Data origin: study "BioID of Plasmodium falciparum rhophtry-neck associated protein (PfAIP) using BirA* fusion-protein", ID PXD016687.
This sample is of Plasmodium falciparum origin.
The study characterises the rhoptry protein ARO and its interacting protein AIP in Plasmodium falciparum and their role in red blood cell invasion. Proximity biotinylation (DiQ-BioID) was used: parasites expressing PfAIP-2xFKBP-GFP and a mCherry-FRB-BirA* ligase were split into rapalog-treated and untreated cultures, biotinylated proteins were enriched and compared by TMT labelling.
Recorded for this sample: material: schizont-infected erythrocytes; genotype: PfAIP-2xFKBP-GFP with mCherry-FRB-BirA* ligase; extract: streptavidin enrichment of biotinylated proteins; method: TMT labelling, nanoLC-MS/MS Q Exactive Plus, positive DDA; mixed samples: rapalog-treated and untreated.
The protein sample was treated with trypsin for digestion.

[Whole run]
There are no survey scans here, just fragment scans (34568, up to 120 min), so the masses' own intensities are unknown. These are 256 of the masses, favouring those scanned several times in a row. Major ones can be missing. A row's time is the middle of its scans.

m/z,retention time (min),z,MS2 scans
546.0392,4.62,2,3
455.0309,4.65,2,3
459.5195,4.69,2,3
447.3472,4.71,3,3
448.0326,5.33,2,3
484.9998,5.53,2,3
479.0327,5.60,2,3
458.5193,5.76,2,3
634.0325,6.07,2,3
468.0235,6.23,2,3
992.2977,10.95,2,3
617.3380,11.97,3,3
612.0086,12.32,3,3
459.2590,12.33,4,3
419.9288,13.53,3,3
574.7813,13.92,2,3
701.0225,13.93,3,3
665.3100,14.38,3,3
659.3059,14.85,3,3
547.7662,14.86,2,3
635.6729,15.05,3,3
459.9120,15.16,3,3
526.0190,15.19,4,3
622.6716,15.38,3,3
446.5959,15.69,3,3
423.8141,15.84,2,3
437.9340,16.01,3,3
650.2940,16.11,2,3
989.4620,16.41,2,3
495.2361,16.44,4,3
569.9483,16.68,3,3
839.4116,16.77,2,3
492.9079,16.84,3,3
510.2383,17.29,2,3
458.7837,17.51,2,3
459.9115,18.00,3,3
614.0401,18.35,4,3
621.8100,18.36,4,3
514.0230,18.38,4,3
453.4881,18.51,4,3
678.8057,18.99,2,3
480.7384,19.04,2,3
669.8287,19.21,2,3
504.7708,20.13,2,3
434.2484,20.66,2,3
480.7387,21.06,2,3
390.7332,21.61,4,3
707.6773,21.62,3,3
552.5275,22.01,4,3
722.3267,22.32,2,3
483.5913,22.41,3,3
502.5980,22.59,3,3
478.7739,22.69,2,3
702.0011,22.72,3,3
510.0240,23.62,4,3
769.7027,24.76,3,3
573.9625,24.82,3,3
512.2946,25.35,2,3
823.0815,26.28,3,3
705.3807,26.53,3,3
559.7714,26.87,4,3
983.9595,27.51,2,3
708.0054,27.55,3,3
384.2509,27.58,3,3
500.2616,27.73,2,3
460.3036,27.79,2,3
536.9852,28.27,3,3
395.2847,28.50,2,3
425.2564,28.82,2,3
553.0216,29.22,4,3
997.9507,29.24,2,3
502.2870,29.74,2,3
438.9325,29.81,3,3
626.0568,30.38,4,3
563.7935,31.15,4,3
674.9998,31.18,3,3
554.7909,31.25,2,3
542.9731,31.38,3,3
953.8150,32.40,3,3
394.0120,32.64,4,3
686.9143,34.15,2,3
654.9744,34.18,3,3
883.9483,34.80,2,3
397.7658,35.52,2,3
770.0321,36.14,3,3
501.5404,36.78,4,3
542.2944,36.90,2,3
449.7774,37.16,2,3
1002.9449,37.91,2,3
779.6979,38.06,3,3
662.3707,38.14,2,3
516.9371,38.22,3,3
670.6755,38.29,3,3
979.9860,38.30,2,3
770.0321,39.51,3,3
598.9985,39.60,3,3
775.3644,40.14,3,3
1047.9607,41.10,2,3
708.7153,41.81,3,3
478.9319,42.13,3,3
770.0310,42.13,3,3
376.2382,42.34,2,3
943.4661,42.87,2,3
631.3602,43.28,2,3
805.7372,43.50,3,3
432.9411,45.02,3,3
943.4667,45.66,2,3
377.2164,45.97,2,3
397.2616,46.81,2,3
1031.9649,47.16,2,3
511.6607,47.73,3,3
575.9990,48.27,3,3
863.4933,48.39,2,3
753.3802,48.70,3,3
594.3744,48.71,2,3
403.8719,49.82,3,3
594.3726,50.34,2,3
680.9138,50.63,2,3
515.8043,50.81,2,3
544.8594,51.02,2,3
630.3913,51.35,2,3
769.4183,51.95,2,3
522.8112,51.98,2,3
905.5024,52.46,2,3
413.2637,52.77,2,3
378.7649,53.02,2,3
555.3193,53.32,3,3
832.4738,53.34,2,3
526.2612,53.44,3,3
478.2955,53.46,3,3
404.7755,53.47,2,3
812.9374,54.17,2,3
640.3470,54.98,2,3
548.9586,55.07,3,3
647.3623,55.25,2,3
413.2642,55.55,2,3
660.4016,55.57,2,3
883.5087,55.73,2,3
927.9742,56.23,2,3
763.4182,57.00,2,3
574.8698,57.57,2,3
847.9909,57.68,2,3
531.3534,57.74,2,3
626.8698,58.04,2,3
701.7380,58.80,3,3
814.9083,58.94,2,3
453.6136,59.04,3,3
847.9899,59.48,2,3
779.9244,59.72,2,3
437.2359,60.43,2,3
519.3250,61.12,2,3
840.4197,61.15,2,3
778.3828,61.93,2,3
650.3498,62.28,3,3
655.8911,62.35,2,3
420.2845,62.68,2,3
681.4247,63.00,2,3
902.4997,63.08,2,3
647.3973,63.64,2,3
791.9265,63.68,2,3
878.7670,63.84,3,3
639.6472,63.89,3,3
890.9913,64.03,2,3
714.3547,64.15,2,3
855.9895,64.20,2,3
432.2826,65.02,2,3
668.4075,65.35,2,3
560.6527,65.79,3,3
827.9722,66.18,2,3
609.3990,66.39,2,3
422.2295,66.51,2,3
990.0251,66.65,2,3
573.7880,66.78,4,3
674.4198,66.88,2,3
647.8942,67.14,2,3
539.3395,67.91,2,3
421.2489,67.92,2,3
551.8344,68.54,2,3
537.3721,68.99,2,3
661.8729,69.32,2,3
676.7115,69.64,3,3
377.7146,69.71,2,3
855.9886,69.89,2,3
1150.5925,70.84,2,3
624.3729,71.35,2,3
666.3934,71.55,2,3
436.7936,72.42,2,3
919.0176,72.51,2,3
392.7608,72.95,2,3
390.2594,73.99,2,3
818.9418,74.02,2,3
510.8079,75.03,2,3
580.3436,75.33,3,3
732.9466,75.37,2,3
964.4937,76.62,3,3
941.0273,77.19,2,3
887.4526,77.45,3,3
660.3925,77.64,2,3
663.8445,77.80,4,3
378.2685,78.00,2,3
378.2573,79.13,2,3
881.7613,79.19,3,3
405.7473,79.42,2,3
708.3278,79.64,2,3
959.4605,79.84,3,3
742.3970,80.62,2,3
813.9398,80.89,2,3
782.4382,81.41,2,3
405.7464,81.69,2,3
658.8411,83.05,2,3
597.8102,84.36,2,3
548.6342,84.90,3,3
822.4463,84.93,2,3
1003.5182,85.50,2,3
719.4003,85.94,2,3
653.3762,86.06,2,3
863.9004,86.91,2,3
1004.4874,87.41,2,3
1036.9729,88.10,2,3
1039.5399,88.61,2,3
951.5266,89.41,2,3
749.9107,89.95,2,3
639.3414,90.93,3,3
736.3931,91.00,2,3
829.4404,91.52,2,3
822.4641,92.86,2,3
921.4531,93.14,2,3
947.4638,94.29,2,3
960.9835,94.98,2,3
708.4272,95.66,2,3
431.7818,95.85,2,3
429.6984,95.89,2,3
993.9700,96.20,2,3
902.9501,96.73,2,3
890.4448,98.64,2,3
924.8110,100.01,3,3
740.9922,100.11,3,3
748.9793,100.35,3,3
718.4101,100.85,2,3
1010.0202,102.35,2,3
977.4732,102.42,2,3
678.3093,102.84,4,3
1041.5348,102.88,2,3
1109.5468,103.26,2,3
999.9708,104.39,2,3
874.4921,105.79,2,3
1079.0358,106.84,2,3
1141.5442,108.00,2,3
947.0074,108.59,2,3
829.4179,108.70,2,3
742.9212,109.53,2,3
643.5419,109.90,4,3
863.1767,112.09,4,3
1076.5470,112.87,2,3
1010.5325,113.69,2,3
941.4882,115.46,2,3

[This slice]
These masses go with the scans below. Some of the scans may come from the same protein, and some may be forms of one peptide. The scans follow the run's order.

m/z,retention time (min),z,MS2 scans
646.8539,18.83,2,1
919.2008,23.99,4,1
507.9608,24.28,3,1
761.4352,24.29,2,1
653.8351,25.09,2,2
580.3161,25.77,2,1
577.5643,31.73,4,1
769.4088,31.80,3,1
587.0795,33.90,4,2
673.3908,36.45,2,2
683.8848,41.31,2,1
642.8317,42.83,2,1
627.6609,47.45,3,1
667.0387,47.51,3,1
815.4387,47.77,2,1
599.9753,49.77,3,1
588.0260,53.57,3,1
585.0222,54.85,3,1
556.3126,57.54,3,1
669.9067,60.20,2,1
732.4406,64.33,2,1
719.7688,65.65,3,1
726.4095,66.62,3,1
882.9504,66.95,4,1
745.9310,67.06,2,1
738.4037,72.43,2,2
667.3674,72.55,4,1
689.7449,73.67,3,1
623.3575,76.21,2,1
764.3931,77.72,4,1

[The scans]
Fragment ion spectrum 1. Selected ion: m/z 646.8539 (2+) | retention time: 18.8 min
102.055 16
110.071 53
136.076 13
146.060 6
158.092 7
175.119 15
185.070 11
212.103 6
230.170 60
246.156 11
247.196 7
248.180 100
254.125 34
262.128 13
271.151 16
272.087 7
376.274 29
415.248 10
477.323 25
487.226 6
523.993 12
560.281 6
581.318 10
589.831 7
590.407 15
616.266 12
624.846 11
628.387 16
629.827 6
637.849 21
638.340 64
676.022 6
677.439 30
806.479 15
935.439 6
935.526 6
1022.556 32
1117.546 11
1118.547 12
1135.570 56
Top candidate: NRSEESLTK[TMT6plex] - 99%
Ions assigned: [(376.274, "y(1)"), (477.323, "y(2)"), (590.407, "y(3)"), (677.439, "y(4)"), (806.479, "y(5)"), (935.526, "y(6)"), (1022.556, "y(7)"), (589.831, "y(8)(2+)"), (271.151, "b(2)"), (487.226, "b(4)"), (616.266, "b(5)"), (581.318, "y(8)-NH3(2+)"), (254.125, "b(2)-NH3"), (637.849, "precursor-H2O(2+)"), (638.340, "precursor-NH3(2+)"), (102.055, "Imm-E"), (230.170, "intact tag")]

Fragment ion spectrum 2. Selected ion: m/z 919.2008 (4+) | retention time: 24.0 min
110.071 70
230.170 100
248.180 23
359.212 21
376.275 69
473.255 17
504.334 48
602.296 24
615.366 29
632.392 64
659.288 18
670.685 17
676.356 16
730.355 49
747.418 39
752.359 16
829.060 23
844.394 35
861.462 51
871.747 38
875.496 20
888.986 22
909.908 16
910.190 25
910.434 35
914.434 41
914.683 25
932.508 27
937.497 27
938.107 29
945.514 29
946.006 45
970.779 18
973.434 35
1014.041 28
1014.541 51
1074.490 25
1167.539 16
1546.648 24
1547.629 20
Top candidate: [TMT6plex]-ENEQNETNEN[Deamidated]DVHNK[TMT6plex]TEQQANDQQK[TMT6plex] with an M+1 precursor - 80%; else [TMT6plex]-ENEQNETNENDVHNK[TMT6plex]TEQ[Deamidated]QANDQQK[TMT6plex] with an M+1 precursor - 10%
Ions assigned (top candidate): [(376.275, "y(1)"), (504.334, "y(2)"), (632.392, "y(3)"), (747.418, "y(4)"), (861.462, "y(5)"), (932.508, "y(6)"), (945.514, "y(12)(2+)"), (1014.041, "y(13)(2+)"), (676.356, "y(13)(3+)"), (359.212, "b(1)"), (473.255, "b(2)"), (602.296, "b(3)"), (730.355, "b(4)"), (844.394, "b(5)"), (973.434, "b(6)"), (1074.490, "b(7)"), (1547.629, "b(11)"), (752.359, "b(15)(3+)"), (829.060, "b(17)(3+)"), (871.747, "b(18)(3+)"), (914.434, "b(19)(3+)"), (938.107, "b(20)(3+)"), (615.366, "y(3)-NH3"), (914.683, "precursor-NH3(4+)"), (110.071, "Imm-H"), (230.170, "intact tag"), (1014.541, "y(13)(2+) iso1")]

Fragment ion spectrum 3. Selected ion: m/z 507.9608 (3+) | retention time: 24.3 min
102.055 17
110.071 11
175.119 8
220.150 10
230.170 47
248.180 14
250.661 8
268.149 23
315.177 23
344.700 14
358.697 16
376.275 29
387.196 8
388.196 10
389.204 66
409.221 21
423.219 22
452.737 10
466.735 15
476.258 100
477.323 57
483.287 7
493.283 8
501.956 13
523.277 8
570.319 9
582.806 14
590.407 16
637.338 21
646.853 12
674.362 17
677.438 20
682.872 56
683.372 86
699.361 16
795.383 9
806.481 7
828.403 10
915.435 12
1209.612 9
Compared with scan 1, the neutral mass is about 229.17 Da heavier. The peaks in common include that scan's y(1), y(2), y(3), y(4) and y(5).
Top candidate: [TMT6plex]-NRSEESLTK[TMT6plex] - 99%
Ions assigned: [(376.275, "y(1)"), (477.323, "y(2)"), (590.407, "y(3)"), (677.438, "y(4)"), (806.481, "y(5)"), (250.661, "b(2)(2+)"), (358.697, "b(4)(2+)"), (423.219, "b(5)(2+)"), (466.735, "b(6)(2+)"), (523.277, "b(7)(2+)"), (483.287, "b(2)-NH3"), (570.319, "b(3)-NH3"), (699.361, "b(4)-NH3"), (828.403, "b(5)-NH3"), (915.435, "b(6)-NH3"), (501.956, "precursor-H2O(3+)"), (102.055, "Imm-E"), (230.170, "intact tag")]

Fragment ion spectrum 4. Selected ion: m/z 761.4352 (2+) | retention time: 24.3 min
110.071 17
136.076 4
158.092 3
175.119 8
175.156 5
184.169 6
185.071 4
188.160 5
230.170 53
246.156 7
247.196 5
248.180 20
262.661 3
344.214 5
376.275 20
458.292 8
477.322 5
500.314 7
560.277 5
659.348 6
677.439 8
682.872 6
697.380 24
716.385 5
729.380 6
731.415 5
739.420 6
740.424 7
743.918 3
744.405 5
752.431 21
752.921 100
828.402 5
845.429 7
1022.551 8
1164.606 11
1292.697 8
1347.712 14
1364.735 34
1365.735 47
The same neutral mass as scan 3, at another charge and at about the same time. Shared peaks include that scan's y(1), y(2) and y(4).
Top candidate: [TMT6plex]-NRSEESLTK[TMT6plex] - 99%
Ions assigned: [(376.275, "y(1)"), (477.322, "y(2)"), (677.439, "y(4)"), (1022.551, "y(7)"), (344.214, "b(1)"), (500.314, "b(2)"), (716.385, "b(4)"), (845.429, "b(5)"), (828.402, "b(5)-NH3"), (752.431, "precursor-H2O(2+)"), (752.921, "precursor-NH3(2+)"), (230.170, "intact tag")]

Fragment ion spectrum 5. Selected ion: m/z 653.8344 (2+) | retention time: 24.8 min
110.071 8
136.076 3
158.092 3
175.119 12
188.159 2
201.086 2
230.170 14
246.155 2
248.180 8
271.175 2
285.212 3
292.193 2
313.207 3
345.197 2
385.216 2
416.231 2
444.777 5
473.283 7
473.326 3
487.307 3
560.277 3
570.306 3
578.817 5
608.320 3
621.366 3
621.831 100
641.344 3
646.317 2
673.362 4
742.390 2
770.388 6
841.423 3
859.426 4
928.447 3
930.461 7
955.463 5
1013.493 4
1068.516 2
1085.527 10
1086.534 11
Top candidate: [TMT6plex]-M[Oxidation]AGEAEANLR - 99%
Ions assigned: [(175.119, "y(1)"), (473.283, "y(4)"), (673.362, "y(6)"), (859.426, "y(8)"), (930.461, "y(9)"), (158.092, "y(1)-NH3"), (271.175, "y(2)-NH3"), (385.216, "y(3)-NH3"), (841.423, "y(8)-H2O"), (570.306, "b(4)-CH4SO"), (641.344, "b(5)-CH4SO"), (770.388, "b(6)-CH4SO"), (955.463, "b(8)-CH4SO"), (621.831, "precursor-CH4SO(2+)"), (230.170, "intact tag")]

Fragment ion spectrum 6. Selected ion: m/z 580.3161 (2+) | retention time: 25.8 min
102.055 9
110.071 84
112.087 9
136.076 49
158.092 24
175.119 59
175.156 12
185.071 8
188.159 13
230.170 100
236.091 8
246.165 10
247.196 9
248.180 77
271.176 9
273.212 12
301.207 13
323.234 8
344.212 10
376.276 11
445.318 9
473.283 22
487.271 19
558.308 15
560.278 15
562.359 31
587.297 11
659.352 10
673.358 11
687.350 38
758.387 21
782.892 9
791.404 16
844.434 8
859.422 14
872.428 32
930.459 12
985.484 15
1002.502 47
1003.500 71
Compared with scan 5, the neutral mass is about 147.04 Da lighter. Recurring here: that scan's y(1), y(4), y(6) and y(8).
Top candidate: [TMT6plex]-AGEAEANLR - 99%
Ions assigned: [(175.119, "y(1)"), (473.283, "y(4)"), (673.358, "y(6)"), (859.422, "y(8)"), (301.207, "b(1)"), (487.271, "b(3)"), (558.308, "b(4)"), (687.350, "b(5)"), (758.387, "b(6)"), (872.428, "b(7)"), (158.092, "y(1)-NH3"), (271.176, "y(2)-NH3"), (273.212, "a(1)"), (659.352, "a(5)"), (844.434, "a(7)"), (102.055, "Imm-E"), (112.087, "Imm-R-NH3"), (230.170, "intact tag")]

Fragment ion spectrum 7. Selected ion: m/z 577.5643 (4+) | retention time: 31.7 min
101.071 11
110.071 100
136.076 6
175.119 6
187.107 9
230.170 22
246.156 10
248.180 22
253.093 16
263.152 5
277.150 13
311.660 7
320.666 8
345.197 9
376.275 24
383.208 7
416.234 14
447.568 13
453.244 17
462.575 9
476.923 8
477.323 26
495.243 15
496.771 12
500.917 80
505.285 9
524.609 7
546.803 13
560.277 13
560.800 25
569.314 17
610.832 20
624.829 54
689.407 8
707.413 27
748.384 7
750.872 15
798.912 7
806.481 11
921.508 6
Top candidate: [TMT6plex]-YRSELNQQHDVETTK[TMT6plex] with an M+1 precursor - 99%
Ions assigned: [(376.275, "y(1)"), (477.323, "y(2)"), (707.413, "y(4)"), (806.481, "y(5)"), (921.508, "y(6)"), (383.208, "b(4)(2+)"), (496.771, "b(6)(2+)"), (560.800, "b(7)(2+)"), (624.829, "b(8)(2+)"), (462.575, "b(9)(3+)"), (750.872, "b(10)(2+)"), (500.917, "b(10)(3+)"), (689.407, "y(4)-H2O"), (748.384, "b(4)-NH3"), (253.093, "internal-HD"), (101.071, "Imm-Q"), (110.071, "Imm-H"), (136.076, "Imm-Y"), (230.170, "intact tag")]

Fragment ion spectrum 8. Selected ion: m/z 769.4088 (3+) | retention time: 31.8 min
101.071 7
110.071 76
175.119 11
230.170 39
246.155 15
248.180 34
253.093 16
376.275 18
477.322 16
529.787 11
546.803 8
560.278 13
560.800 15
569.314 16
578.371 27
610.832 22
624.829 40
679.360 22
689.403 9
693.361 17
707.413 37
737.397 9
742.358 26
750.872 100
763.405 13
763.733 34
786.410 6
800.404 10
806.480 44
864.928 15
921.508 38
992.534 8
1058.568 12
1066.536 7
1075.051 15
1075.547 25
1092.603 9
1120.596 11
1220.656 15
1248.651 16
Top candidate: [TMT6plex]-YRSELNQQHDVETTK[TMT6plex] - 99%
Ions assigned: [(376.275, "y(1)"), (477.322, "y(2)"), (578.371, "y(3)"), (707.413, "y(4)"), (806.480, "y(5)"), (921.508, "y(6)"), (1058.568, "y(7)"), (529.787, "y(7)(2+)"), (992.534, "b(6)"), (1120.596, "b(7)"), (560.800, "b(7)(2+)"), (1248.651, "b(8)"), (624.829, "b(8)(2+)"), (693.361, "b(9)(2+)"), (750.872, "b(10)(2+)"), (800.404, "b(11)(2+)"), (864.928, "b(12)(2+)"), (689.403, "y(4)-H2O"), (742.358, "b(10)-NH3(2+)"), (1092.603, "a(7)"), (1220.656, "a(8)"), (763.405, "precursor-H2O(3+)"), (763.733, "precursor-NH3(3+)"), (253.093, "internal-HD"), (101.071, "Imm-Q"), (110.071, "Imm-H"), (230.170, "intact tag")]

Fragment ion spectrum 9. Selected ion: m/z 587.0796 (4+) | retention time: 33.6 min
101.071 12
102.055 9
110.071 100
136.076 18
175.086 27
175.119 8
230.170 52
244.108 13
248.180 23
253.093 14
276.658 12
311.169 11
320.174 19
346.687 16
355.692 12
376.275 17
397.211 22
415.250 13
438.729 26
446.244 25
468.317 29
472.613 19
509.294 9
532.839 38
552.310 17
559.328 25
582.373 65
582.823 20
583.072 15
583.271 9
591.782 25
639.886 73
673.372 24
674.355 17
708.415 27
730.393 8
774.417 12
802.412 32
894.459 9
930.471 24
Top candidate: [TMT6plex]-SELN[Deamidated]QQHDVETTK[TMT6plex]K[TMT6plex] - 50%; else [TMT6plex]-SELNQ[Deamidated]QHDVETTK[TMT6plex]K[TMT6plex] - 45%
Ions assigned (top candidate): [(376.275, "y(1)"), (468.317, "y(4)(2+)"), (532.839, "y(5)(2+)"), (582.373, "y(6)(2+)"), (639.886, "y(7)(2+)"), (708.415, "y(8)(2+)"), (472.613, "y(8)(3+)"), (446.244, "b(2)"), (559.328, "b(3)"), (674.355, "b(4)"), (802.412, "b(5)"), (930.471, "b(6)"), (591.782, "b(8)(2+)"), (583.271, "b(8)-NH3(2+)"), (774.417, "a(5)"), (582.823, "precursor-NH3(4+)"), (253.093, "internal-HD"), (101.071, "Imm-Q"), (102.055, "Imm-E"), (110.071, "Imm-H"), (230.170, "intact tag"), (583.072, "precursor-NH3(4+) iso1")]

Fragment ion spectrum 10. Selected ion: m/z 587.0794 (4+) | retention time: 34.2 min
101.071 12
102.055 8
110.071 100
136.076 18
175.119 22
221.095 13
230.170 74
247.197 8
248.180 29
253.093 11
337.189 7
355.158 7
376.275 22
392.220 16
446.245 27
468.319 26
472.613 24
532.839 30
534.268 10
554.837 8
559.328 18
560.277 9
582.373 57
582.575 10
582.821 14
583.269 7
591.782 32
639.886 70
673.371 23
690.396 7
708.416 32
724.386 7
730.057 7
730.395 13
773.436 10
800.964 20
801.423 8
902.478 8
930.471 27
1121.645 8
Top candidate: [TMT6plex]-SELNQQ[Deamidated]HDVETTK[TMT6plex]K[TMT6plex] - 90%; else [TMT6plex]-SELNQ[Deamidated]QHDVETTK[TMT6plex]K[TMT6plex] - 5%
Ions assigned (top candidate): [(376.275, "y(1)"), (468.319, "y(4)(2+)"), (532.839, "y(5)(2+)"), (582.373, "y(6)(2+)"), (639.886, "y(7)(2+)"), (708.416, "y(8)(2+)"), (472.613, "y(8)(3+)"), (446.245, "b(2)"), (559.328, "b(3)"), (673.371, "b(4)"), (801.423, "b(5)"), (930.471, "b(6)"), (534.268, "b(7)(2+)"), (591.782, "b(8)(2+)"), (583.269, "b(8)-NH3(2+)"), (773.436, "a(5)"), (902.478, "a(6)"), (582.575, "precursor-H2O(4+)"), (582.821, "precursor-NH3(4+)"), (253.093, "internal-HD"), (101.071, "Imm-Q"), (102.055, "Imm-E"), (110.071, "Imm-H"), (230.170, "intact tag")]

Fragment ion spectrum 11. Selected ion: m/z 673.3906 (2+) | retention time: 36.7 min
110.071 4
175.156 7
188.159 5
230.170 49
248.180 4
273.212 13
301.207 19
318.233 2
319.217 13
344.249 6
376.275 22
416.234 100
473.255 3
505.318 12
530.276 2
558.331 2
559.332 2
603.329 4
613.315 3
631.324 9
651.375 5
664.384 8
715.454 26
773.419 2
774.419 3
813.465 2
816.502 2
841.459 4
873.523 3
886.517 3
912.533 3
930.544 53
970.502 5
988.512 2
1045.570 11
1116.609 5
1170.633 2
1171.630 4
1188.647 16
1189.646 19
Top candidate: [TMT6plex]-AN[Deamidated]GGTPIEK[TMT6plex] - 99%
Ions assigned: [(376.275, "y(1)"), (505.318, "y(2)"), (715.454, "y(4)"), (816.502, "y(5)"), (873.523, "y(6)"), (930.544, "y(7)"), (1045.570, "y(8)"), (301.207, "b(1)"), (416.234, "b(2)"), (473.255, "b(3)"), (530.276, "b(4)"), (631.324, "b(5)"), (841.459, "b(7)"), (970.502, "b(8)"), (912.533, "y(7)-H2O"), (613.315, "b(5)-H2O"), (273.212, "a(1)"), (603.329, "a(5)"), (813.465, "a(7)"), (664.384, "precursor-H2O(2+)"), (230.170, "intact tag")]

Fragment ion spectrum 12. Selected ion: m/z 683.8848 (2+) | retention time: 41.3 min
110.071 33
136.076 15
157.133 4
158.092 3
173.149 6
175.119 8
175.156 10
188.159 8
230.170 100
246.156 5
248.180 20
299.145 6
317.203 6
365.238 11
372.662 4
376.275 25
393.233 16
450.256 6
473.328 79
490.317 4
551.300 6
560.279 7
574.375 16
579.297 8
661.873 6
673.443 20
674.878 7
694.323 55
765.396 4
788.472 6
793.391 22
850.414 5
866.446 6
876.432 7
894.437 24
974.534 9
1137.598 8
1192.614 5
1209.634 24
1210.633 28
Top candidate: [TMT6plex]-YGEDVTPK[TMT6plex] - 99%
Ions assigned: [(376.275, "y(1)"), (473.328, "y(2)"), (574.375, "y(3)"), (673.443, "y(4)"), (788.472, "y(5)"), (974.534, "y(7)"), (393.233, "b(1)"), (450.256, "b(2)"), (579.297, "b(3)"), (694.323, "b(4)"), (793.391, "b(5)"), (894.437, "b(6)"), (876.432, "b(6)-H2O"), (365.238, "a(1)"), (551.300, "a(3)"), (765.396, "a(5)"), (866.446, "a(6)"), (674.878, "precursor-H2O(2+)"), (136.076, "Imm-Y"), (230.170, "intact tag")]

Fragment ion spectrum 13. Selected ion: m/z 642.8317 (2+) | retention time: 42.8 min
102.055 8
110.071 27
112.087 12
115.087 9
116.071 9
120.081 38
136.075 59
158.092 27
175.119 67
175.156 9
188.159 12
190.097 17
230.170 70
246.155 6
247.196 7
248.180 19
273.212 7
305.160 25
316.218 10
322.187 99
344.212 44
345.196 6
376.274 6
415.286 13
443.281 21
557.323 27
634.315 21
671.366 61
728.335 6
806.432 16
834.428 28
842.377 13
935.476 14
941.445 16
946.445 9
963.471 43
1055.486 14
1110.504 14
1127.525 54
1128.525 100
Top candidate: [TMT6plex]-NVNNYEFR - 99%
Ions assigned: [(175.119, "y(1)"), (322.187, "y(2)"), (728.335, "y(5)"), (842.377, "y(6)"), (941.445, "y(7)"), (344.212, "b(1)"), (443.281, "b(2)"), (557.323, "b(3)"), (671.366, "b(4)"), (834.428, "b(5)"), (963.471, "b(6)"), (158.092, "y(1)-NH3"), (305.160, "y(2)-NH3"), (946.445, "b(6)-NH3"), (316.218, "a(1)"), (415.286, "a(2)"), (806.432, "a(5)"), (935.476, "a(6)"), (634.315, "precursor-NH3(2+)"), (102.055, "Imm-E"), (112.087, "Imm-R-NH3"), (120.081, "Imm-F"), (136.075, "Imm-Y"), (230.170, "intact tag")]

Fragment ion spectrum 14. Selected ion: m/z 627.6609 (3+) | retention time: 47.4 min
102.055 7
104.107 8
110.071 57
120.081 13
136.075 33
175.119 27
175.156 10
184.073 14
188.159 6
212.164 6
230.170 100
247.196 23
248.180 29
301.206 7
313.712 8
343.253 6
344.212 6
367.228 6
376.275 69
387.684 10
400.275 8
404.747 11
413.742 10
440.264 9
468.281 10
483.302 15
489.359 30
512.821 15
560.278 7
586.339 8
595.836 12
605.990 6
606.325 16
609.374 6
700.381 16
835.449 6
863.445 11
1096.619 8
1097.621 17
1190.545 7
Top candidate: [TMT6plex]-NIENYM[Oxidation]EDHIK[TMT6plex] with an M+1 precursor - 99%
Ions assigned: [(376.275, "y(1)"), (489.359, "y(2)"), (313.712, "y(3)(2+)"), (344.212, "b(1)"), (586.339, "b(3)"), (700.381, "b(4)"), (863.445, "b(5)"), (1190.545, "b(8)-CH4SO"), (835.449, "a(5)"), (605.990, "precursor-CH4SO(3+)"), (102.055, "Imm-E"), (110.071, "Imm-H"), (136.075, "Imm-Y"), (230.170, "intact tag"), (606.325, "precursor-CH4SO(3+) iso1")]

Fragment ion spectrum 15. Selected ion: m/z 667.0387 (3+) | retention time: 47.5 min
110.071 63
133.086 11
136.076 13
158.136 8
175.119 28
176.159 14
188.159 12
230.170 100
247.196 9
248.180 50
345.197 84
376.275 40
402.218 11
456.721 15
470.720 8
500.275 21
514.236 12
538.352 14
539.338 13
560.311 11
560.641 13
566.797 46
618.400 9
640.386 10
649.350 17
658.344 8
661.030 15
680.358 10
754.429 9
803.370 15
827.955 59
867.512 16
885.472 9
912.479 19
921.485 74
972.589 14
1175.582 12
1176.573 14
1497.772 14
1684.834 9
Top candidate: [TMT6plex]-N[Deamidated]GK[TMT6plex]EEDLNTYK[TMT6plex] - 99%
Ions assigned: [(376.275, "y(1)"), (539.338, "y(2)"), (640.386, "y(3)"), (754.429, "y(4)"), (867.512, "y(5)"), (827.955, "y(10)(2+)"), (345.197, "b(1)"), (402.218, "b(2)"), (566.797, "b(6)(2+)"), (680.358, "b(8)(2+)"), (500.275, "b(5)-H2O(2+)"), (661.030, "precursor-H2O(3+)"), (136.076, "Imm-Y"), (230.170, "intact tag")]

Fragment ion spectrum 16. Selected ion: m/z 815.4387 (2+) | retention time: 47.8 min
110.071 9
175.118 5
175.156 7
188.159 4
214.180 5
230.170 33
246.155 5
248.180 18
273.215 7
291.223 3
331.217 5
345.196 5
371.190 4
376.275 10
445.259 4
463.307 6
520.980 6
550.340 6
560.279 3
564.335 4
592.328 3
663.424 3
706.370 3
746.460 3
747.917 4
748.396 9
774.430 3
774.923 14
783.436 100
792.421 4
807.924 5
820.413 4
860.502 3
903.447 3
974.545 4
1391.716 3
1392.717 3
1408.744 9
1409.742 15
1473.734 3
Top candidate: [TMT6plex]-TNFNNM[Oxidation]LSSK[TMT6plex] - 90%
Ions assigned: [(376.275, "y(1)"), (463.307, "y(2)"), (550.340, "y(3)"), (663.424, "y(4)"), (331.217, "b(1)"), (445.259, "b(2)"), (592.328, "b(3)"), (706.370, "b(4)"), (820.413, "b(5)"), (746.460, "y(5)-CH4SO"), (860.502, "y(6)-CH4SO"), (974.545, "y(7)-CH4SO"), (903.447, "b(6)-CH4SO"), (564.335, "a(3)"), (792.421, "a(5)"), (783.436, "precursor-CH4SO(2+)"), (230.170, "intact tag")]

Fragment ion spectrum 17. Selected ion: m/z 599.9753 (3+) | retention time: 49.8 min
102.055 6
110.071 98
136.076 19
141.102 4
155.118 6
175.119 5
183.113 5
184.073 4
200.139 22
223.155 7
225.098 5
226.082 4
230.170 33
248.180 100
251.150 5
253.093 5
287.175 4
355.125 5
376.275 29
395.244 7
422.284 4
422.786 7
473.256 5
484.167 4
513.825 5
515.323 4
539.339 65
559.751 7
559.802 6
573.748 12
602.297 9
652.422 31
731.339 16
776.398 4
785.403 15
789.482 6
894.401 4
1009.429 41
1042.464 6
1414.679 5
Top candidate: [TMT6plex]-ENEEYDIYHK[TMT6plex] - 65%; else [TMT6plex]-ENEEYDIHYK[TMT6plex] - 5%; else none of these - 30%
Ions assigned (top candidate): [(376.275, "y(1)"), (789.482, "y(4)"), (395.244, "y(4)(2+)"), (473.256, "b(2)"), (602.297, "b(3)"), (731.339, "b(4)"), (894.401, "b(5)"), (1009.429, "b(6)"), (102.055, "Imm-E"), (110.071, "Imm-H"), (136.076, "Imm-Y"), (230.170, "intact tag")]

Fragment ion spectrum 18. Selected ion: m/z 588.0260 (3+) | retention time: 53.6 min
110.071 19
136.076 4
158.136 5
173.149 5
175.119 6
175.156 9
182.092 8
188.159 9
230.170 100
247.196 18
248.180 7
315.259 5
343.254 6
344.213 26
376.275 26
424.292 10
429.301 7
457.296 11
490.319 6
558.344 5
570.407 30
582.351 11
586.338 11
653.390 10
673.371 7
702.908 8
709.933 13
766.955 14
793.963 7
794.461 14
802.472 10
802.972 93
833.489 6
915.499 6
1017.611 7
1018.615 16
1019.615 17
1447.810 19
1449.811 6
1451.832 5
Top candidate: [TMT6plex]-NIESIQ[Deamidated]NK[TMT6plex]K[TMT6plex] - 98%
Ions assigned: [(376.275, "y(1)"), (424.292, "y(3)(2+)"), (653.390, "y(7)(2+)"), (709.933, "y(8)(2+)"), (344.213, "b(1)"), (457.296, "b(2)"), (586.338, "b(3)"), (673.371, "b(4)"), (915.499, "b(6)"), (429.301, "a(2)"), (558.344, "a(3)"), (582.351, "precursor-NH3(3+)"), (230.170, "intact tag")]

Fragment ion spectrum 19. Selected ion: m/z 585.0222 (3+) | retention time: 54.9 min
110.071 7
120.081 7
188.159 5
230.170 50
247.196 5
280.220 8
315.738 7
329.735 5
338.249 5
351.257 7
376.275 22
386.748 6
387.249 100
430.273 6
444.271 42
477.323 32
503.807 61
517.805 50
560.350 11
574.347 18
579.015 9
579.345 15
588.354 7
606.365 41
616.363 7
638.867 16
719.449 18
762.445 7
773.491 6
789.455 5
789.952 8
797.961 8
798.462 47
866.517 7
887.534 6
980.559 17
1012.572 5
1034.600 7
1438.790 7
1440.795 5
Top candidate: [TMT6plex]-K[TMT6plex]ADNFIETK[TMT6plex] - 99%
Ions assigned: [(376.275, "y(1)"), (477.323, "y(2)"), (606.365, "y(3)"), (719.449, "y(4)"), (866.517, "y(5)"), (980.559, "y(6)"), (329.735, "b(2)(2+)"), (773.491, "b(3)"), (387.249, "b(3)(2+)"), (887.534, "b(4)"), (444.271, "b(4)(2+)"), (1034.600, "b(5)"), (517.805, "b(5)(2+)"), (574.347, "b(6)(2+)"), (638.867, "b(7)(2+)"), (588.354, "y(3)-H2O"), (579.015, "precursor-H2O(3+)"), (579.345, "precursor-NH3(3+)"), (120.081, "Imm-F"), (230.170, "intact tag")]

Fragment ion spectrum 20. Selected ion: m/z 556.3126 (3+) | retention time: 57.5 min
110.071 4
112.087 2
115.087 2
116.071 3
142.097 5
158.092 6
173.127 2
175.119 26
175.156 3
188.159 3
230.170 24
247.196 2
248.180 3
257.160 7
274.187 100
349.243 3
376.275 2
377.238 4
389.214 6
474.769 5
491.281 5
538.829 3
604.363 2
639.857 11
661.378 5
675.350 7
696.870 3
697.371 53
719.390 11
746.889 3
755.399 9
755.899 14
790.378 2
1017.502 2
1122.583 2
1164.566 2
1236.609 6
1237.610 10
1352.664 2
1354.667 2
Top candidate: [TMT6plex]-FNLDK[TMT6plex]SDDVR - 99%
Ions assigned: [(175.119, "y(1)"), (274.187, "y(2)"), (389.214, "y(3)"), (474.769, "y(6)(2+)"), (377.238, "b(1)"), (491.281, "b(2)"), (604.363, "b(3)"), (719.390, "b(4)"), (538.829, "b(5)(2+)"), (639.857, "b(7)(2+)"), (697.371, "b(8)(2+)"), (158.092, "y(1)-NH3"), (257.160, "y(2)-NH3"), (349.243, "a(1)"), (675.350, "internal-DK[TMT6plex]SD"), (112.087, "Imm-R-NH3"), (230.170, "intact tag")]

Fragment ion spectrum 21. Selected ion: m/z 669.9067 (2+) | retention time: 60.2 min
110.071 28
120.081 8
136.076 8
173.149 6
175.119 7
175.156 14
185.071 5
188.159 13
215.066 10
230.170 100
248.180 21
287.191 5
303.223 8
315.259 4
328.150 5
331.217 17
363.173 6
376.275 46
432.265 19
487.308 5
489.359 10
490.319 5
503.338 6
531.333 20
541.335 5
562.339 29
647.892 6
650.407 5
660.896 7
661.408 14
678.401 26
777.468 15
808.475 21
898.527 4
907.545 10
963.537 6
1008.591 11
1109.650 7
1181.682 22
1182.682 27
Top candidate: [TMT6plex]-TTVFVGEK[TMT6plex] - 99%
Ions assigned: [(376.275, "y(1)"), (562.339, "y(3)"), (661.408, "y(4)"), (808.475, "y(5)"), (907.545, "y(6)"), (1008.591, "y(7)"), (331.217, "b(1)"), (432.265, "b(2)"), (531.333, "b(3)"), (678.401, "b(4)"), (777.468, "b(5)"), (963.537, "b(7)"), (487.308, "y(2)-H2O"), (303.223, "a(1)"), (503.338, "a(3)"), (650.407, "a(4)"), (660.896, "precursor-H2O(2+)"), (120.081, "Imm-F"), (230.170, "intact tag")]

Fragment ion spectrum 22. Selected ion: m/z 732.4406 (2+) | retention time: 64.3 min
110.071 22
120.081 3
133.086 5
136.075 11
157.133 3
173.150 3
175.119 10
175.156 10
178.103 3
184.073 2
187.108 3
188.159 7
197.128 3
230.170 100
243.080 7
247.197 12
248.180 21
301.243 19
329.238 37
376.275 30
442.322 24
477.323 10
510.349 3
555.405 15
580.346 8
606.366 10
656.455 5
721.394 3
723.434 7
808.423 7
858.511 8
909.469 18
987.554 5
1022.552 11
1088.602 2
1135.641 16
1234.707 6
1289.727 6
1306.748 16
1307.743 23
Top candidate: [TMT6plex]-VLLTSDETK[TMT6plex] - 99%
Ions assigned: [(376.275, "y(1)"), (477.323, "y(2)"), (606.366, "y(3)"), (721.394, "y(4)"), (808.423, "y(5)"), (909.469, "y(6)"), (1022.552, "y(7)"), (1135.641, "y(8)"), (329.238, "b(1)"), (442.322, "b(2)"), (555.405, "b(3)"), (656.455, "b(4)"), (858.511, "b(6)"), (987.554, "b(7)"), (1088.602, "b(8)"), (301.243, "a(1)"), (723.434, "precursor-H2O(2+)"), (230.170, "intact tag")]

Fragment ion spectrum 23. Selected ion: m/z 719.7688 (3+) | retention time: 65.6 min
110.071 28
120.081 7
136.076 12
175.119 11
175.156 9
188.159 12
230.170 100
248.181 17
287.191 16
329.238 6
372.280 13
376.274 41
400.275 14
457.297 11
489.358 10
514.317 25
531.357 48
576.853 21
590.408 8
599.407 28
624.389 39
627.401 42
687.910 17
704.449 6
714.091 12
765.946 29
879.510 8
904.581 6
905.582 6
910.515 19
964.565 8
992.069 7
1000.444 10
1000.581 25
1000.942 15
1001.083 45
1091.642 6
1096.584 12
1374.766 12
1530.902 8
Top candidate: [TMT6plex]-GIGGIPADADK[TMT6plex]NTIK[TMT6plex] - 99%
Ions assigned: [(376.274, "y(1)"), (489.358, "y(2)"), (590.408, "y(3)"), (704.449, "y(4)"), (531.357, "y(5)(2+)"), (624.389, "y(7)(2+)"), (765.946, "y(10)(2+)"), (879.510, "y(13)(2+)"), (287.191, "b(1)"), (400.275, "b(2)"), (457.297, "b(3)"), (514.317, "b(4)"), (627.401, "b(5)"), (910.515, "b(8)"), (1096.584, "b(10)"), (372.280, "a(2)"), (599.407, "a(5)"), (714.091, "precursor-NH3(3+)"), (230.170, "intact tag")]

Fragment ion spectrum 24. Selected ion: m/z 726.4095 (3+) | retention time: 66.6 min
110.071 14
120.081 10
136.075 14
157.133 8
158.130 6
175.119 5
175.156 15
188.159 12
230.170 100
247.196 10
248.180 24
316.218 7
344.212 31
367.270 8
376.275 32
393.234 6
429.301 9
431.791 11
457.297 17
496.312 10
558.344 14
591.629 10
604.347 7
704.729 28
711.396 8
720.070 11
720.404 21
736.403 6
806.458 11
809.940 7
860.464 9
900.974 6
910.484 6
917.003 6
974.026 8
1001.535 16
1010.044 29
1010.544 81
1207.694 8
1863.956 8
Top candidate: [TMT6plex]-NLTFTYSEEEK[TMT6plex]K[TMT6plex] with an M+1 precursor - 99%
Ions assigned: [(376.275, "y(1)"), (367.270, "y(2)(2+)"), (431.791, "y(3)(2+)"), (496.312, "y(4)(2+)"), (1207.694, "y(6)"), (604.347, "y(6)(2+)"), (736.403, "y(8)(2+)"), (809.940, "y(9)(2+)"), (860.464, "y(10)(2+)"), (917.003, "y(11)(2+)"), (344.212, "b(1)"), (457.297, "b(2)"), (558.344, "b(3)"), (806.458, "b(5)"), (900.974, "b(11)(2+)"), (316.218, "a(1)"), (429.301, "a(2)"), (720.070, "precursor-H2O(3+)"), (720.404, "precursor-NH3(3+)"), (120.081, "Imm-F"), (136.075, "Imm-Y"), (230.170, "intact tag")]

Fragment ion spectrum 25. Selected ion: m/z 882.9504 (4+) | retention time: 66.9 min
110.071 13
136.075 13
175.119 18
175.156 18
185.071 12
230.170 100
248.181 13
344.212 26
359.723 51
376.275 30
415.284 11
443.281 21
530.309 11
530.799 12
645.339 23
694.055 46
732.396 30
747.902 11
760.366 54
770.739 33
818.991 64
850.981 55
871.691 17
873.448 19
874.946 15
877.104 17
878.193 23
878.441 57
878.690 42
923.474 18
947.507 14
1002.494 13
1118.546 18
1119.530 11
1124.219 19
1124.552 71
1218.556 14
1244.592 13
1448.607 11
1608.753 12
Top candidate: [TMT6plex]-NVSDDIETDDDNNK[TMT6plex]GYTIINDEK[TMT6plex]GR with an M+1 precursor - 90%
Ions assigned: [(175.119, "y(1)"), (359.723, "y(4)(2+)"), (947.507, "y(6)"), (530.799, "y(7)(2+)"), (747.902, "y(11)(2+)"), (694.055, "y(14)(3+)"), (732.396, "y(15)(3+)"), (770.739, "y(16)(3+)"), (923.474, "y(20)(3+)"), (344.212, "b(1)"), (443.281, "b(2)"), (530.309, "b(3)"), (645.339, "b(4)"), (760.366, "b(5)"), (873.448, "b(6)"), (1002.494, "b(7)"), (1218.556, "b(9)"), (1448.607, "b(11)"), (1118.546, "b(24)(3+)"), (415.284, "a(2)"), (878.193, "precursor-H2O(4+)"), (878.441, "precursor-NH3(4+)"), (136.075, "Imm-Y"), (230.170, "intact tag"), (878.690, "precursor-NH3(4+) iso1")]

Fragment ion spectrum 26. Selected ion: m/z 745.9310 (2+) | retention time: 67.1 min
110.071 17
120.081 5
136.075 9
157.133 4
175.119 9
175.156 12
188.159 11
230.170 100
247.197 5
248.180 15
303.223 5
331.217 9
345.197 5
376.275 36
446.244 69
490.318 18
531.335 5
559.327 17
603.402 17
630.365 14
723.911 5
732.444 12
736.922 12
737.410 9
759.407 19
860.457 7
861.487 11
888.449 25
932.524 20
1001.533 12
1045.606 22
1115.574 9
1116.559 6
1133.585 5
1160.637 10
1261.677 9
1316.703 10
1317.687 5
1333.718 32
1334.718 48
Top candidate: [TMT6plex]-TDIAEELNK[TMT6plex] - 99%
Ions assigned: [(376.275, "y(1)"), (490.318, "y(2)"), (603.402, "y(3)"), (732.444, "y(4)"), (861.487, "y(5)"), (932.524, "y(6)"), (1045.606, "y(7)"), (1160.637, "y(8)"), (331.217, "b(1)"), (446.244, "b(2)"), (559.327, "b(3)"), (630.365, "b(4)"), (759.407, "b(5)"), (888.449, "b(6)"), (1001.533, "b(7)"), (1115.574, "b(8)"), (303.223, "a(1)"), (531.335, "a(3)"), (860.457, "a(6)"), (736.922, "precursor-H2O(2+)"), (737.410, "precursor-NH3(2+)"), (230.170, "intact tag")]

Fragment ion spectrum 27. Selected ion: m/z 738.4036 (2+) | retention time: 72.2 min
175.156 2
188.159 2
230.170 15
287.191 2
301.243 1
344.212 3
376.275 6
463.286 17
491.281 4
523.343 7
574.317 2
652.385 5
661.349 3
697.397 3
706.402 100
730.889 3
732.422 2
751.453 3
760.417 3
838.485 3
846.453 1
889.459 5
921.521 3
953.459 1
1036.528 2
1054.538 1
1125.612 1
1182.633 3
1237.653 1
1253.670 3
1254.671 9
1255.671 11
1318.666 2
Top candidate: [TMT6plex]-GGFM[Oxidation]SVEFK[TMT6plex] - 99%
Ions assigned: [(376.275, "y(1)"), (523.343, "y(2)"), (652.385, "y(3)"), (751.453, "y(4)"), (838.485, "y(5)"), (287.191, "b(1)"), (344.212, "b(2)"), (491.281, "b(3)"), (953.459, "b(7)"), (921.521, "y(6)-CH4SO"), (1125.612, "y(8)-CH4SO"), (574.317, "b(4)-CH4SO"), (661.349, "b(5)-CH4SO"), (760.417, "b(6)-CH4SO"), (889.459, "b(7)-CH4SO"), (1036.528, "b(8)-CH4SO"), (463.286, "a(3)"), (706.402, "precursor-CH4SO(2+)"), (230.170, "intact tag")]

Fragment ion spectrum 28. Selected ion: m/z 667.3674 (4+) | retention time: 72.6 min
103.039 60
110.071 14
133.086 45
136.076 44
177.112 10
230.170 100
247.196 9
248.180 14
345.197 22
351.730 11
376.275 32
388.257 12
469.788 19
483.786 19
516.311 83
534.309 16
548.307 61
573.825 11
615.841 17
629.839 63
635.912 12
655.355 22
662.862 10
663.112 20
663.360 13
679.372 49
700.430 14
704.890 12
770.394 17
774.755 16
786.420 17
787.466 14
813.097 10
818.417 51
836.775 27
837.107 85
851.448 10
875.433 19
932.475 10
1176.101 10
Top candidate: [TMT6plex]-DK[TMT6plex]TYEYVYDNLSANRK[TMT6plex] - 99%
Ions assigned: [(376.275, "y(1)"), (516.311, "y(7)(2+)"), (573.825, "y(8)(2+)"), (655.355, "y(9)(2+)"), (704.890, "y(10)(2+)"), (786.420, "y(11)(2+)"), (932.475, "y(13)(2+)"), (774.755, "y(15)(3+)"), (345.197, "b(1)"), (351.730, "b(2)(2+)"), (483.786, "b(4)(2+)"), (548.307, "b(5)(2+)"), (629.839, "b(6)(2+)"), (679.372, "b(7)(2+)"), (818.417, "b(9)(2+)"), (875.433, "b(10)(2+)"), (700.430, "y(4)-NH3"), (787.466, "y(5)-NH3"), (662.862, "precursor-H2O(4+)"), (663.112, "precursor-NH3(4+)"), (136.076, "Imm-Y"), (230.170, "intact tag"), (663.360, "precursor-NH3(4+) iso1")]

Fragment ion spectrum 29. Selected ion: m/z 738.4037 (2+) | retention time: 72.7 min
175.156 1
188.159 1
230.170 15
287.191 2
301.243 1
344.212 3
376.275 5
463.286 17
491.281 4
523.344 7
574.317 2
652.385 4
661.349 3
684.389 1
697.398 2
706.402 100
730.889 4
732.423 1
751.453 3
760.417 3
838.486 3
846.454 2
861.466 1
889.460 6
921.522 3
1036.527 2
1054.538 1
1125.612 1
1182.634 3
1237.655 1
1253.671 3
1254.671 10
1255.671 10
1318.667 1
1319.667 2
Same precursor as scan 27. The peaks in common include scan 27's b(1), b(2), b(3), y(1), y(2), y(3), y(4) and y(5).
Top candidate: [TMT6plex]-GGFM[Oxidation]SVEFK[TMT6plex] - 99%
Ions assigned: [(376.275, "y(1)"), (523.344, "y(2)"), (652.385, "y(3)"), (751.453, "y(4)"), (838.486, "y(5)"), (287.191, "b(1)"), (344.212, "b(2)"), (491.281, "b(3)"), (921.522, "y(6)-CH4SO"), (1125.612, "y(8)-CH4SO"), (574.317, "b(4)-CH4SO"), (661.349, "b(5)-CH4SO"), (760.417, "b(6)-CH4SO"), (889.460, "b(7)-CH4SO"), (1036.527, "b(8)-CH4SO"), (463.286, "a(3)"), (706.402, "precursor-CH4SO(2+)"), (230.170, "intact tag")]

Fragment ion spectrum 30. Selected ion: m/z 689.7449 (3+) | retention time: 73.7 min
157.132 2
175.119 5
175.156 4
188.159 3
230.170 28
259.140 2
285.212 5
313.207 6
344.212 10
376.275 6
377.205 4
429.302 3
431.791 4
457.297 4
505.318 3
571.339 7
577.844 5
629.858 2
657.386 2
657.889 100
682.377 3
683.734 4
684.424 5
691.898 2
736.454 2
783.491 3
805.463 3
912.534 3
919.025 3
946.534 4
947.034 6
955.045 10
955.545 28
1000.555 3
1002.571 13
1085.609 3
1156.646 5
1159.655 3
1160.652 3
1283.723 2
Top candidate: [TMT6plex]-NINLVEYEK[TMT6plex]EK[TMT6plex] with an M+1 precursor - 99%
Ions assigned: [(376.275, "y(1)"), (505.318, "y(2)"), (431.791, "y(3)(2+)"), (577.844, "y(5)(2+)"), (1283.723, "y(6)"), (691.898, "y(7)(2+)"), (805.463, "y(9)(2+)"), (344.212, "b(1)"), (457.297, "b(2)"), (571.339, "b(3)"), (684.424, "b(4)"), (783.491, "b(5)"), (912.534, "b(6)"), (429.302, "a(2)"), (683.734, "precursor-NH3(3+)"), (230.170, "intact tag")]

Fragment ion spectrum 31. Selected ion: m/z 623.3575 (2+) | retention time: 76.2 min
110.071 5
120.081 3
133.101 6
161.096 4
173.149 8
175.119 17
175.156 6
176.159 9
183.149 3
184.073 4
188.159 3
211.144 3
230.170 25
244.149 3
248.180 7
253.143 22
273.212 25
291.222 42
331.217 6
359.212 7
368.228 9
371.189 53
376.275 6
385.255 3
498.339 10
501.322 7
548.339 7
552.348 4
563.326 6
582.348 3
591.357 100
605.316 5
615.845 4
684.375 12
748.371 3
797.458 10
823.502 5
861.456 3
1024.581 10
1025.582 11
Top candidate: [TMT6plex]-EM[Oxidation]IELPLR - 90%
Ions assigned: [(175.119, "y(1)"), (385.255, "y(3)"), (498.339, "y(4)"), (359.212, "b(1)"), (748.371, "b(4)"), (861.456, "b(5)"), (368.228, "y(3)-NH3"), (823.502, "y(7)-CH4SO"), (684.375, "b(4)-CH4SO"), (797.458, "b(5)-CH4SO"), (331.217, "a(1)"), (591.357, "precursor-CH4SO(2+)"), (230.170, "intact tag")]

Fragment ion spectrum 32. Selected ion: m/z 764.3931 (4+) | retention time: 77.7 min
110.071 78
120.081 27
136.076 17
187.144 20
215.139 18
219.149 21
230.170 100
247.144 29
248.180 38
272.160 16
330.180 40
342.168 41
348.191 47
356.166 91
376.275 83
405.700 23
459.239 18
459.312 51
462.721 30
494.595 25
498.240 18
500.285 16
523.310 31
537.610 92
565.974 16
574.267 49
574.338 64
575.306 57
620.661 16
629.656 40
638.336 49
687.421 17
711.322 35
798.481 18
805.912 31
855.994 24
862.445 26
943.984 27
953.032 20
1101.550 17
Top candidate: [TMT6plex]-NDDHVNAEK[TMT6plex]EIYISDTLDM[Oxidation]K[TMT6plex] with an M+1 precursor - 90%
Ions assigned: [(376.275, "y(1)"), (523.310, "y(2)"), (638.336, "y(3)"), (459.239, "b(2)"), (574.267, "b(3)"), (711.322, "b(4)"), (356.166, "b(4)(2+)"), (405.700, "b(5)(2+)"), (462.721, "b(6)(2+)"), (498.240, "b(7)(2+)"), (494.595, "b(9)(3+)"), (805.912, "b(10)(2+)"), (537.610, "b(10)(3+)"), (862.445, "b(11)(2+)"), (575.306, "b(11)(3+)"), (943.984, "b(12)(2+)"), (629.656, "b(12)(3+)"), (1101.550, "b(15)(2+)"), (459.312, "y(2)-CH4SO"), (574.338, "y(3)-CH4SO"), (687.421, "y(4)-CH4SO"), (187.144, "internal-TL-CO"), (215.139, "internal-TL"), (110.071, "Imm-H"), (136.076, "Imm-Y"), (230.170, "intact tag")]

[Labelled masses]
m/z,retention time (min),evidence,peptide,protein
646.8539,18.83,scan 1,NRSEESLTK[TMT6plex],60S ribosomal protein L13 (Q8IAX6)
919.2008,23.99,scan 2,[TMT6plex]-ENEQNETNEN[Deamidated]DVHNK[TMT6plex]TEQQANDQQK[TMT6plex] with an M+1 precursor (uncertain),"Cell division cycle protein 48 homologue, putative (C6KT34)"
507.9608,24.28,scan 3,[TMT6plex]-NRSEESLTK[TMT6plex],60S ribosomal protein L13 (Q8IAX6)
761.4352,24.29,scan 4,[TMT6plex]-NRSEESLTK[TMT6plex],60S ribosomal protein L13 (Q8IAX6)
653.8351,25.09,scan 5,[TMT6plex]-M[Oxidation]AGEAEANLR,"Cell division cycle protein 48 homologue, putative (C6KT34)"
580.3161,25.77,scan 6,[TMT6plex]-AGEAEANLR,"Cell division cycle protein 48 homologue, putative (C6KT34)"
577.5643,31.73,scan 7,[TMT6plex]-YRSELNQQHDVETTK[TMT6plex] with an M+1 precursor,40S ribosomal protein S6 (Q8IDR9)
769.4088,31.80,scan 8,[TMT6plex]-YRSELNQQHDVETTK[TMT6plex],40S ribosomal protein S6 (Q8IDR9)
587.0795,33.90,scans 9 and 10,[TMT6plex]-SELNQQ[Deamidated]HDVETTK[TMT6plex]K[TMT6plex] (site uncertain),40S ribosomal protein S6 (Q8IDR9)
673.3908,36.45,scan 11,[TMT6plex]-AN[Deamidated]GGTPIEK[TMT6plex],60S ribosomal protein L13 (Q8IAX6)
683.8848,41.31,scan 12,[TMT6plex]-YGEDVTPK[TMT6plex],Uncharacterized protein (Q8IBM0)
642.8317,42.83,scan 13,[TMT6plex]-NVNNYEFR,"DNA-directed RNA polymerase II subunit RPB3, putative (Q8I2S6)"
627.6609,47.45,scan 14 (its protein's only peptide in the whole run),[TMT6plex]-NIENYM[Oxidation]EDHIK[TMT6plex] with an M+1 precursor,"Sentrin-specific protease 2, putative (C0H4Y4) (rests on one peptide)"
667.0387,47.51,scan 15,[TMT6plex]-N[Deamidated]GK[TMT6plex]EEDLNTYK[TMT6plex],Protein kinase domain-containing protein (C0H5C8)
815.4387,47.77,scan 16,[TMT6plex]-TNFNNM[Oxidation]LSSK[TMT6plex],PF3D7_1225600
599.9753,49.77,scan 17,[TMT6plex]-ENEEYDIYHK[TMT6plex] (uncertain),-
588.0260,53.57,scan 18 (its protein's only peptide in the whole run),[TMT6plex]-NIESIQ[Deamidated]NK[TMT6plex]K[TMT6plex],MSP9 (rests on one peptide)
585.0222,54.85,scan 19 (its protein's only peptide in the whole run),[TMT6plex]-K[TMT6plex]ADNFIETK[TMT6plex],Uncharacterized protein (Q8IDG9) (rests on one peptide)
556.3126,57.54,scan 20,[TMT6plex]-FNLDK[TMT6plex]SDDVR,40S ribosomal protein S6 (Q8IDR9)
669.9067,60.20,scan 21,[TMT6plex]-TTVFVGEK[TMT6plex],Uncharacterized protein (Q8IBM0)
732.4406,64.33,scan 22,[TMT6plex]-VLLTSDETK[TMT6plex],"VAC14 domain-containing protein, putative (Q8I5G0)"
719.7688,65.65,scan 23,[TMT6plex]-GIGGIPADADK[TMT6plex]NTIK[TMT6plex],60S ribosomal protein L13 (Q8IAX6)
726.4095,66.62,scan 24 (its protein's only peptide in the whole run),[TMT6plex]-NLTFTYSEEEK[TMT6plex]K[TMT6plex] with an M+1 precursor,"Vacuolar protein sorting-associated protein 51, putative (Q8I2A9) (rests on one peptide)"
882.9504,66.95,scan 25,[TMT6plex]-NVSDDIETDDDNNK[TMT6plex]GYTIINDEK[TMT6plex]GR with an M+1 precursor,"VAC14 domain-containing protein, putative (Q8I5G0)"
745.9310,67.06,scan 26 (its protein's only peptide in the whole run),[TMT6plex]-TDIAEELNK[TMT6plex],"Regulator of nonsense transcripts 1, putative (A0A143ZY29) (rests on one peptide)"
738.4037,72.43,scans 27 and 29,[TMT6plex]-GGFM[Oxidation]SVEFK[TMT6plex],"Cell division cycle protein 48 homologue, putative (C6KT34)"
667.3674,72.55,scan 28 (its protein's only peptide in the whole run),[TMT6plex]-DK[TMT6plex]TYEYVYDNLSANRK[TMT6plex],Uncharacterized protein (Q8ILY8) (rests on one peptide)
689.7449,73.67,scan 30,[TMT6plex]-NINLVEYEK[TMT6plex]EK[TMT6plex] with an M+1 precursor,Uncharacterized protein (Q8II83)
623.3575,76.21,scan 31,[TMT6plex]-EM[Oxidation]IELPLR,"Cell division cycle protein 48 homologue, putative (C6KT34)"
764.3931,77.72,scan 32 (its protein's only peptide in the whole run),[TMT6plex]-NDDHVNAEK[TMT6plex]EIYISDTLDM[Oxidation]K[TMT6plex] with an M+1 precursor,"Sentrin-specific protease 2, putative (C0H4Y4) (rests on one peptide)"

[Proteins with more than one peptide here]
- Scans 1, 3, 4, 11 and 23: 3 peptides of 60S ribosomal protein L13 (PF3D7_0814000, Q8IAX6). These scans cover residues 44-52, 102-110 and 135-149 of its 215 residues.
- Scans 2, 5, 6, 27, 29 and 31: 5 peptides of Cell division cycle protein 48 homologue, putative (PF3D7_0619400, C6KT34). These scans cover residues 160-168, 221-228, 281-290 and 724-748 of its 828 residues.
- Scans 7, 8, 9, 10 and 20: 3 peptides of 40S ribosomal protein S6 (PF3D7_1342000, Q8IDR9). These scans cover residues 145-154 and 215-230 of its 306 residues.
- Scans 12 and 21: 2 peptides of Uncharacterized protein (PF3D7_0723300, Q8IBM0). These scans cover residues 313-320 and 330-337 of its 880 residues.
- Scans 14 and 32: 2 peptides of Sentrin-specific protease 2, putative (PF3D7_0801700, C0H4Y4). These scans cover residues 182-192 and 785-804 of its 1784 residues.
- Scans 22 and 25: 2 peptides of VAC14 domain-containing protein, putative (PF3D7_1225700, Q8I5G0). These scans cover residues 124-148 and 1221-1229 of its 1501 residues.